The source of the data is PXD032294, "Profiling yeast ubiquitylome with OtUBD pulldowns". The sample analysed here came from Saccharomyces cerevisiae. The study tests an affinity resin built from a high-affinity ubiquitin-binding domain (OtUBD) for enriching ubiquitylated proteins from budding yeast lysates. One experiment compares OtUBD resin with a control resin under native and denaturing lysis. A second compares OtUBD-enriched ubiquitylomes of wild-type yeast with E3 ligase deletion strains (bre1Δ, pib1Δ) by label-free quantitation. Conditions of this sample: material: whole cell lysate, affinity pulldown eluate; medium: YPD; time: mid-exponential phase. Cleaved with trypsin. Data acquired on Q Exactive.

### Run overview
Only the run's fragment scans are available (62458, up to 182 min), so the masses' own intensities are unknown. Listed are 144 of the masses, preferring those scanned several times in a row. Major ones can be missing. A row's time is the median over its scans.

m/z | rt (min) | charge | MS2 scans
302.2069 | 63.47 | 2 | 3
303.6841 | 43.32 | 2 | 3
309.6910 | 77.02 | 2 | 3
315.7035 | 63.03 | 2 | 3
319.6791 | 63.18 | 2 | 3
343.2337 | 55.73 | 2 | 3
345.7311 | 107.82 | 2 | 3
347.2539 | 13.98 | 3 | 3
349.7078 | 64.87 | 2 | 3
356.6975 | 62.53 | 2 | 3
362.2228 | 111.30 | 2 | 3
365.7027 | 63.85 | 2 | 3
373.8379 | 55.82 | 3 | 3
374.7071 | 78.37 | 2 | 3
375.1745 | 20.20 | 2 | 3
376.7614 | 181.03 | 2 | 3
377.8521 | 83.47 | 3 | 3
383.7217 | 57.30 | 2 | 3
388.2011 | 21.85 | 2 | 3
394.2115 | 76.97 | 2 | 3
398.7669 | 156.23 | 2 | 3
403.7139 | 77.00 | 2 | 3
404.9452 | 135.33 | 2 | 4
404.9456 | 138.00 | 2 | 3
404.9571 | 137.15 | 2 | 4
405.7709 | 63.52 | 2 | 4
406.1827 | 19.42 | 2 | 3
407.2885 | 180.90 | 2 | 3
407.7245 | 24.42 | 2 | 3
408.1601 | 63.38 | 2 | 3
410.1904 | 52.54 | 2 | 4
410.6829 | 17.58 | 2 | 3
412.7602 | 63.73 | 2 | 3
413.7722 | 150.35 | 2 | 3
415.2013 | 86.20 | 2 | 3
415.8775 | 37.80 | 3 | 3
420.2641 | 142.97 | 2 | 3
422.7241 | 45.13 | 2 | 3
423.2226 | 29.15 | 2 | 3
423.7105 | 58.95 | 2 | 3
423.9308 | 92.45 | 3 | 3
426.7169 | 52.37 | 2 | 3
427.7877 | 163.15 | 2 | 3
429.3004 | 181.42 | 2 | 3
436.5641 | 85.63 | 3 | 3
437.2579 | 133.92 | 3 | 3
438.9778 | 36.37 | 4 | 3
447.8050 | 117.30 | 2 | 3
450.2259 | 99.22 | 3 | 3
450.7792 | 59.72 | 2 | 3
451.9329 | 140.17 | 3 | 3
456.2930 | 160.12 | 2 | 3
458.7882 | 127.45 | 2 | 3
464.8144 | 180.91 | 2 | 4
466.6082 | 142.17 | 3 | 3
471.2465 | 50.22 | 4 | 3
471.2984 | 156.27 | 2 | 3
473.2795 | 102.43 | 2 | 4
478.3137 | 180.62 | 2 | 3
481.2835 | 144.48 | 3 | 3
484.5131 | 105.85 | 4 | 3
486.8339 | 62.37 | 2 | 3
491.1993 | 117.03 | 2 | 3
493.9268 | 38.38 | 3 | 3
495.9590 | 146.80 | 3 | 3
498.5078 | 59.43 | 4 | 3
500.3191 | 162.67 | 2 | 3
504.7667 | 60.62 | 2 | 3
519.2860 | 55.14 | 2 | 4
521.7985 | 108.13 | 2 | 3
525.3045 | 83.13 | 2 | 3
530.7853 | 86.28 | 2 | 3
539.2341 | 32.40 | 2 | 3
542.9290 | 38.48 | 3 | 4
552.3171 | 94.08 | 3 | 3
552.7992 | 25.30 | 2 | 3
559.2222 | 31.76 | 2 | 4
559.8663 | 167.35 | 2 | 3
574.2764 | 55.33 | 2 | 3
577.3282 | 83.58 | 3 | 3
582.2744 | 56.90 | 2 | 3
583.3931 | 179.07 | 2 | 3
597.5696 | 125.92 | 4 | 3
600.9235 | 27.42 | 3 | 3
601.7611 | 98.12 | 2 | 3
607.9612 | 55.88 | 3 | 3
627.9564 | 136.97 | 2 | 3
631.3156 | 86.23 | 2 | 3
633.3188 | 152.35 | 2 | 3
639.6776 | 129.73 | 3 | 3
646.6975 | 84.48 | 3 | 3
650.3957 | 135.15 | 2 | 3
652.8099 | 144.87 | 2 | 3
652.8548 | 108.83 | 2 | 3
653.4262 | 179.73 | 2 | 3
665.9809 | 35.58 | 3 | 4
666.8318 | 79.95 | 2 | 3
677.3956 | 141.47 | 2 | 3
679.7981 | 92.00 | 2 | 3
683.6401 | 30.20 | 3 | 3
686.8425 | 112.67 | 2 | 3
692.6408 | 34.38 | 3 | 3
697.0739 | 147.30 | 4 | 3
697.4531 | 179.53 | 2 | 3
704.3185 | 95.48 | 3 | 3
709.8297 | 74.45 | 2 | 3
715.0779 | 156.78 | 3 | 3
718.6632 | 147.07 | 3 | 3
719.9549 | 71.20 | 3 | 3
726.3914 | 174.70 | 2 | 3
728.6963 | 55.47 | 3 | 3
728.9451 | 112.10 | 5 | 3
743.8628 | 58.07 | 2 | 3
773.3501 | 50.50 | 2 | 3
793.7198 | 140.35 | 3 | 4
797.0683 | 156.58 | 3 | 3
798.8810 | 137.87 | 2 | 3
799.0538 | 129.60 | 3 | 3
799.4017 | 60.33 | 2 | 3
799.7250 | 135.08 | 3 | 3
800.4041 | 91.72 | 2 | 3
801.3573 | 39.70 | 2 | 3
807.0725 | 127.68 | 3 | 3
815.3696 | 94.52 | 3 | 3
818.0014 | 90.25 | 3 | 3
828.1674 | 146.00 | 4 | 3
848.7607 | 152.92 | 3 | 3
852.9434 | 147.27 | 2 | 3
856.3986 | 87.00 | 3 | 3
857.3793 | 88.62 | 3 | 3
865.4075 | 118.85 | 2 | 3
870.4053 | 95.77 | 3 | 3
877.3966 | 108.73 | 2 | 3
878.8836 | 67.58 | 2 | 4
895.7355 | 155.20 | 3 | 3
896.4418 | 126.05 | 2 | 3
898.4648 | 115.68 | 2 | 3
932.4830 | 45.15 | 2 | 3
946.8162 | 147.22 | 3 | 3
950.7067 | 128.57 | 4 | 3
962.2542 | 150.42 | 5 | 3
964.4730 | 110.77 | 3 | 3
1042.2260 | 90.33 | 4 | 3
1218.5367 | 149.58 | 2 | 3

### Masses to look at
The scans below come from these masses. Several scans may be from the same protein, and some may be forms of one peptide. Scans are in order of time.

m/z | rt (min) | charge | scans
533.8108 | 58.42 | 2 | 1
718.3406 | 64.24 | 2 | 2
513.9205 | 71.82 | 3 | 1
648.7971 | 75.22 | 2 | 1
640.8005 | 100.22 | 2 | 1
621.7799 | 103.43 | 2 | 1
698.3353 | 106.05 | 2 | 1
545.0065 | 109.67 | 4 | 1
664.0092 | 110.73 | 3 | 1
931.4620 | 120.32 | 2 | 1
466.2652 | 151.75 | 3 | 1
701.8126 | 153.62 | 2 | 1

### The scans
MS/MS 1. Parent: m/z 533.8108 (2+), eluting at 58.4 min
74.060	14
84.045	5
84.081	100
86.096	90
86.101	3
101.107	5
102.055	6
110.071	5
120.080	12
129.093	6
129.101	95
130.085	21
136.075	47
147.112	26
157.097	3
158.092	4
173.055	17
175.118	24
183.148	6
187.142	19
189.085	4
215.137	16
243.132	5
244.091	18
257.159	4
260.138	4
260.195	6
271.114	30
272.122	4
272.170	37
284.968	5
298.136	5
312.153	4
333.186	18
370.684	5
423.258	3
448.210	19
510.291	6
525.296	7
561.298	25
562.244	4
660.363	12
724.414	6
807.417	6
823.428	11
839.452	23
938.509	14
Marked peaks:
147.112	y1 +K
260.195	y2 +I
423.258	y3 +Y
510.291	y4 +S
724.414	y6 +TI
839.452	y7 +D
938.509	y8 +V
807.417	b7
129.101	y1-H2O
130.085	y1-NH3
101.107	a1
525.296	p-NH3++
74.060	immonium T
84.081	immonium K-NH3
86.096	immonium L/I
136.075	immonium Y
Plausible peptides:
- KVDTISYIK: 99%
Source protein: Uncharacterized protein RSN1 (RSN1, Q03516)

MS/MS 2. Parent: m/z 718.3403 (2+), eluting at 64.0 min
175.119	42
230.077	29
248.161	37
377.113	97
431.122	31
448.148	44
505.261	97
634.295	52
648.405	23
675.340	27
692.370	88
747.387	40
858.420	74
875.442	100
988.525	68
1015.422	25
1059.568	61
Marked peaks:
248.161	y2 +TK
505.261	y5 +GAE
634.295	y6 +E
747.387	y7 +L
875.442	y8 +Q
988.525	y9 +I
1059.568	y10 +A
230.077	b2 +DN
377.113	b3 +M(+15.99)
448.148	b4 +A
858.420	y8-NH3
431.122	b4-NH3
Plausible peptides:
- DNM(+15.99)AIQLEGAETK: 99%
Source protein: Uncharacterized protein RSN1 (RSN1, Q03516)

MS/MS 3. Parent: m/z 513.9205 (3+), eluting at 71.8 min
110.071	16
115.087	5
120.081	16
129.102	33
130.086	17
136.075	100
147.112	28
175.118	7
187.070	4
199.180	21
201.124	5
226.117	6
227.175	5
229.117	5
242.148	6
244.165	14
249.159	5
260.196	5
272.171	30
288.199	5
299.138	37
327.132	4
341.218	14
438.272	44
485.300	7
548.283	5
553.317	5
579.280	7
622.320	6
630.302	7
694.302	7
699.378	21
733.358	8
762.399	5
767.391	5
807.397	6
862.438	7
Marked peaks:
147.112	y1 +K
260.196	y2 +I
579.280	y5 +M(+15.99)DG
694.302	y6 +D
807.397	y7 +I
548.283	b5
733.358	b7 +AN
129.102	y1-H2O
130.086	y1-NH3
226.117	b2-NH3
120.081	immonium F
Plausible peptides:
- KNTFGANIDM(+15.99)DGIK: 90%
Source protein: Uncharacterized protein RSN1 (RSN1, Q03516)

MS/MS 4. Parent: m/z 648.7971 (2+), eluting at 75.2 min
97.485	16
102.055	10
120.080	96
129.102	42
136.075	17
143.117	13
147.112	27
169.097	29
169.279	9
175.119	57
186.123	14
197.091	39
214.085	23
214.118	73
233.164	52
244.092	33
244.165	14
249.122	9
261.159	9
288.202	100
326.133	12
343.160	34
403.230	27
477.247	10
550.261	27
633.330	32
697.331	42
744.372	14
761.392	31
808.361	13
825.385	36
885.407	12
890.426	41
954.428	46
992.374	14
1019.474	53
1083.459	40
Marked peaks:
175.119	y1 +R
288.202	y2 +L
403.230	y3 +D
550.261	y4 +M(+15.99)
697.331	y5 +F
825.385	y6 +Q
954.428	y7 +E
1083.459	y8 +E
214.118	b2 +VN
343.160	b3 +E
633.330	y5-CH4SO
761.392	y6-CH4SO
808.361	y6-NH3
1019.474	y8-CH4SO
197.091	b2-NH3
326.133	b3-NH3
992.374	b8-NH3
186.123	a2
244.092	int(NE)
102.055	immonium E
120.080	immonium F
Plausible peptides:
- VNEEQFM(+15.99)DLR: 99%
Source protein: Ribosomal RNA-processing protein 12 (RRP12, Q12754)

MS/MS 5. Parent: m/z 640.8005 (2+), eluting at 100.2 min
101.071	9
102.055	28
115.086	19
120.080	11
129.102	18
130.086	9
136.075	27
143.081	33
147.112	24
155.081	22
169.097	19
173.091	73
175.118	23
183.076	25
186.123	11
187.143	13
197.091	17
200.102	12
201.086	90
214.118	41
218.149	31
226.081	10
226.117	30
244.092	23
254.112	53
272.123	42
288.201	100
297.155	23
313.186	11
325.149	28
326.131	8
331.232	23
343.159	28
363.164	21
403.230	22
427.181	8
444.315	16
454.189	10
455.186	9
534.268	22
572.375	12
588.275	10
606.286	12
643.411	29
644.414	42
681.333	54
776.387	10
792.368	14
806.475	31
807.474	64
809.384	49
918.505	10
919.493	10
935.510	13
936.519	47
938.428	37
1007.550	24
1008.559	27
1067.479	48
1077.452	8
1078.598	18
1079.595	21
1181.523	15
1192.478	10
Relative to scan 4, the neutral mass is about 15.99 Da lighter. Recurring here: scan 4's b2, b3, y1, y2 and y3. Shifted by that mass: that scan's y4 to 534.268, y5 to 681.333, y6 to 809.384, y7 to 938.428, y8 to 1067.479.
Marked peaks:
175.118	y1 +R
288.201	y2 +L
403.230	y3 +D
534.268	y4 +M
681.333	y5 +F
809.384	y6 +Q
938.428	y7 +E
1067.479	y8 +E
1181.523	y9 +N
214.118	b2 +VN
343.159	b3 +E
792.368	y6-NH3
197.091	b2-NH3
325.149	b3-H2O
326.131	b3-NH3
454.189	b4-H2O
186.123	a2
101.071	immonium Q
102.055	immonium E
120.080	immonium F
Plausible peptides:
- VNEEQFMDLR: 99%
Source protein: Ribosomal RNA-processing protein 12 (RRP12, Q12754)

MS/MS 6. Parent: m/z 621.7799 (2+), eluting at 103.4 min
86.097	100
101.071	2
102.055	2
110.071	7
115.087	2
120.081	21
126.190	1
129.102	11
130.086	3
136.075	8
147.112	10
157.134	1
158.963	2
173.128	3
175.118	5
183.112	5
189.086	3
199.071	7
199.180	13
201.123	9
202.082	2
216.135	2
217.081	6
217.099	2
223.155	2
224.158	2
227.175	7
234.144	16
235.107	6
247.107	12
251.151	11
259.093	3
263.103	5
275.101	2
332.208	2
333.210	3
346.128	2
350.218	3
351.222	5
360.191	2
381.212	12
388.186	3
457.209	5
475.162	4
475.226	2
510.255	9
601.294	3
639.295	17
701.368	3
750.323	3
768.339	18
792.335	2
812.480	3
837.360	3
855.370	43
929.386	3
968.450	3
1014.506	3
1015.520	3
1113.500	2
Marked peaks:
147.112	y1 +K
234.144	y2 +S
381.212	y3 +F
510.255	y4 +E
639.295	y5 +E
768.339	y6 +E
855.370	y7 +S
968.450	y8 +L
275.101	b2 +(-17.03)-QY
388.186	b3 +L
129.102	y1-H2O
130.086	y1-NH3
216.135	y2-H2O
750.323	y6-H2O
837.360	y7-H2O
1113.500	y9-H2O
457.209	b4-H2O
247.107	a2
360.191	a3
173.128	int(LS-CO)
183.112	int(LS-H2O)
189.086	int(SE-CO)
199.071	int(SE-H2O)
201.123	int(LS)
217.081	int(SE)
235.107	int(FS)
259.093	int(EE)
86.097	immonium L/I
101.071	immonium Q
102.055	immonium E
120.081	immonium F
136.075	immonium Y
Plausible peptides:
- (-17.03)-QYLSEEEFSK: 99%
Source protein: Uncharacterized protein RSN1 (RSN1, Q03516)

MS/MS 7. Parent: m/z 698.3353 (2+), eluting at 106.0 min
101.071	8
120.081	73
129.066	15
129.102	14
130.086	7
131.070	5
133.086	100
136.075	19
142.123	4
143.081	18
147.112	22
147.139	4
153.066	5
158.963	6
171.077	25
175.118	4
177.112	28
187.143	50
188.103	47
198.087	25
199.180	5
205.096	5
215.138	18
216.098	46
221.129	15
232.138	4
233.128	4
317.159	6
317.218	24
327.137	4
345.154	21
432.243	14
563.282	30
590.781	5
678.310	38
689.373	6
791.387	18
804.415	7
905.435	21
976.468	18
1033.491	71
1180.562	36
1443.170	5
Marked peaks:
147.112	y1 +K
317.218	y3 +GI
432.243	y4 +D
563.282	y5 +M
678.310	y6 +D
791.387	y7 +I
905.435	y8 +N
976.468	y9 +A
1033.491	y10 +G
1180.562	y11 +F
590.781	y11++
216.098	b2 +NT
129.102	y1-H2O
130.086	y1-NH3
198.087	b2-H2O
345.154	b3-H2O
188.103	a2
101.071	int(GA-CO)
129.066	int(GA)
205.096	int(FG)
120.081	immonium F
Plausible peptides:
- NTFGANIDMDGIK: 99%
Source protein: Uncharacterized protein RSN1 (RSN1, Q03516)

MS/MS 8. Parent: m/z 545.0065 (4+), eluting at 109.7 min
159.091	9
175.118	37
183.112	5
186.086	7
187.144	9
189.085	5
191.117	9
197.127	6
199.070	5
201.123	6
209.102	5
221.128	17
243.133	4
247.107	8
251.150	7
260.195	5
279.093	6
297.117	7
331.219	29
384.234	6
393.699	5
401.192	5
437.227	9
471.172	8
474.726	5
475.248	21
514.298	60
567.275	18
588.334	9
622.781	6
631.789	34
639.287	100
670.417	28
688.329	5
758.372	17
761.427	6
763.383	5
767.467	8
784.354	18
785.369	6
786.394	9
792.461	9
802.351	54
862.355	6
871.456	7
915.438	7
Marked peaks:
175.118	y1 +R
331.219	y2 +R
401.192	y6++
474.726	y7++ +F
567.275	y9++ +AN
631.789	y10++ +E
688.329	y11++ +I
639.287	b5
802.351	b6 +Y
915.438	b7 +I
622.781	y10-H2O++
186.086	int(AN)
243.133	int(IE)
471.172	int(PEED)
Plausible peptides:
- RFGYDYIEANFPEEDRR: 99%
Source protein: Ribosomal RNA-processing protein 12 (RRP12, Q12754)

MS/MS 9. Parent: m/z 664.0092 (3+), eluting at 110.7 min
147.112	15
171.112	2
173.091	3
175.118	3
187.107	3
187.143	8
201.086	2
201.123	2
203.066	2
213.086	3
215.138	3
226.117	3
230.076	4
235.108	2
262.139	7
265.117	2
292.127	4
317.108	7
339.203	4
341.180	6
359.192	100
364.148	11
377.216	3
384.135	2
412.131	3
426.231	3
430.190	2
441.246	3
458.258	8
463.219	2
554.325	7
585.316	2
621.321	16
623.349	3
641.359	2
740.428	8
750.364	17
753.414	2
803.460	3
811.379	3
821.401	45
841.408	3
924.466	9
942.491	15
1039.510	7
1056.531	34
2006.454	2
Marked peaks:
147.112	y1 +K
262.139	y2 +D
359.192	y3 +P
458.258	y4 +V
621.321	y5 +Y
750.364	y6 +E
821.401	y7 +A
441.246	b4
554.325	b5 +L
641.359	b6 +S
740.428	b7 +V
942.491	b9 +SD
1056.531	b10 +N
585.316	b11++ +I
341.180	y3-H2O
623.349	b6-H2O
924.466	b9-H2O
1039.510	b10-NH3
173.091	int(AE-CO)
187.107	int(SV)
201.086	int(AE)
201.123	int(LS)
203.066	int(SD)
213.086	int(PD)
226.117	int(PQ)
230.076	int(DN)
317.108	int(SDN)
339.203	int(PQL)
364.148	int(AEY)
426.231	int(SPQL)
430.190	int(SDNI)
463.219	int(AEYV)
Plausible peptides:
- KSPQLSVSDNIAEYVPDK: 99%
Source protein: Uncharacterized protein RSN1 (RSN1, Q03516)

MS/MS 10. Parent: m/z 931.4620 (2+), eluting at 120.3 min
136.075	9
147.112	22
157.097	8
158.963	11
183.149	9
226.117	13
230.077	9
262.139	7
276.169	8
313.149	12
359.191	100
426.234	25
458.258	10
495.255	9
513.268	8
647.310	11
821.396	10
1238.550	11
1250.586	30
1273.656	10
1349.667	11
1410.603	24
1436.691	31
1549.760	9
Relative to scan 9, the neutral mass is about 128.10 Da lighter. Recurring here: that scan's y1, y2, y3, y4 and y7. Moved by the same mass: scan 9's b4 to 313.149 (b3 here), b5 to 426.234 (b4 here), b6 to 513.268 (b5 here).
Marked peaks:
147.112	y1 +K
262.139	y2 +D
359.191	y3 +P
458.258	y4 +V
821.396	y7 +AEY
1250.586	y11
1349.667	y12 +V
1436.691	y13 +S
1549.760	y14 +L
313.149	b3 +SPQ
426.234	b4 +L
513.268	b5 +S
495.255	b5-H2O
157.097	a2
226.117	int(PQ)
230.077	int(DN)
136.075	immonium Y
Plausible peptides:
- SPQLSVSDNIAEYVPDK: 99%
Source protein: Uncharacterized protein RSN1 (RSN1, Q03516)

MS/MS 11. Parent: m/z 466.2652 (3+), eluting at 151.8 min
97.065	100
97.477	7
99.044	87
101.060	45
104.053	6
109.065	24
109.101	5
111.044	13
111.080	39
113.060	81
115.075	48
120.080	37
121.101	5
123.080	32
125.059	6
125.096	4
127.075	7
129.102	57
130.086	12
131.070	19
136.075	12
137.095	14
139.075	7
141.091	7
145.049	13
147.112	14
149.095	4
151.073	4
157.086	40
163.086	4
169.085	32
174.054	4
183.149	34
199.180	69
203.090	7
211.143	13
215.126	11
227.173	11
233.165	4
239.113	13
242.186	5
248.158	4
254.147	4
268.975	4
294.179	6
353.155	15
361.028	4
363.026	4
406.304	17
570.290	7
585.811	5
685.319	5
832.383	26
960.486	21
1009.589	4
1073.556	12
Marked peaks:
147.112	y1 +K
294.179	y2 +F
570.290	y4 +EF
685.319	y5 +D
832.383	y6 +F
960.486	y7 +K
1073.556	y8 +L
585.811	y9++ +P
227.173	b2 +LI
129.102	y1-H2O
130.086	y1-NH3
199.180	a2
120.080	immonium F
Plausible peptides:
- LIPLKFDEFFK: 99%
Source protein: Uncharacterized protein SLP1 (SLP1, Q12232)

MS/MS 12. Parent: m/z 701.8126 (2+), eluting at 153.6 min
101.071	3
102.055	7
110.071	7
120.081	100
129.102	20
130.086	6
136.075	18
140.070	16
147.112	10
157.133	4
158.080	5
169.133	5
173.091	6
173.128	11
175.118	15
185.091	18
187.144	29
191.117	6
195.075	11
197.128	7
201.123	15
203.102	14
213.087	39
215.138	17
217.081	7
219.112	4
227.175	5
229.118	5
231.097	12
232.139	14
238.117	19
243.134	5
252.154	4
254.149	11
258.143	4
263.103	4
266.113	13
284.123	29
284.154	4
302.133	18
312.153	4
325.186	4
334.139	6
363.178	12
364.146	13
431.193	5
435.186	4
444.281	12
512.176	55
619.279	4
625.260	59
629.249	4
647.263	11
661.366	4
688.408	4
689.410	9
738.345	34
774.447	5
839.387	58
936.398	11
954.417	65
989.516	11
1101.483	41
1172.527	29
Marked peaks:
175.118	y1 +R
232.139	y2 +G
363.178	y3 +M
512.176	y4 +C(+45.99)
625.260	y5 +I
738.345	y6 +L
839.387	y7 +T
954.417	y8 +D
1101.483	y9 +F
1172.527	y10 +A
231.097	b2 +ET
302.133	b3 +A
936.398	y8-H2O
213.087	b2-H2O
284.123	b3-H2O
431.193	b4-H2O
647.263	b6-H2O
102.055	a1
203.102	a2
173.091	int(TA)
187.144	int(TL-CO)
191.117	int(AF-CO)
197.128	int(TL-H2O)
215.138	int(TL)
217.081	int(DT)
219.112	int(AF)
227.175	int(LI)
263.103	int(FD)
334.139	int(AFD)
364.146	int(FDT)
435.186	int(TAFD)
120.081	immonium F
Plausible peptides:
- ETAFDTLIC(+45.99)MGR: 99%
Source protein: Ribosomal RNA-processing protein 12 (RRP12, Q12754)

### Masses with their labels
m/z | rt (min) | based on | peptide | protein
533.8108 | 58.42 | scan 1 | KVDTISYIK | RSN1
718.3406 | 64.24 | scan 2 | DNM(+15.99)AIQLEGAETK | RSN1
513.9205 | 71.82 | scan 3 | KNTFGANIDM(+15.99)DGIK | RSN1
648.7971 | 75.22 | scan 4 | VNEEQFM(+15.99)DLR | RRP12
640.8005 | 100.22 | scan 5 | VNEEQFMDLR | RRP12
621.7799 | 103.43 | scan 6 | (-17.03)-QYLSEEEFSK | RSN1
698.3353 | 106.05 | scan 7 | NTFGANIDMDGIK | RSN1
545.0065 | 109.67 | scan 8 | RFGYDYIEANFPEEDRR | RRP12
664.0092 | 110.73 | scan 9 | KSPQLSVSDNIAEYVPDK | RSN1
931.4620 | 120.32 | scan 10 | SPQLSVSDNIAEYVPDK | RSN1
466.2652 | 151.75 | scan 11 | LIPLKFDEFFK | SLP1
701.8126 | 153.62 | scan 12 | ETAFDTLIC(+45.99)MGR | RRP12

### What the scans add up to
- Scans 1, 2, 3, 6, 7, 9 and 10: 7 peptides of Uncharacterized protein RSN1 (RSN1, Q03516). These scans cover residues 205-214, 239-251, 266-283, 301-309 and 728-741 of its 953 residues.
- Scans 4, 5, 8 and 12: 3 peptides of Ribosomal RNA-processing protein 12 (RRP12, Q12754). These scans cover residues 464-473, 843-854 and 998-1014 of its 1228 residues.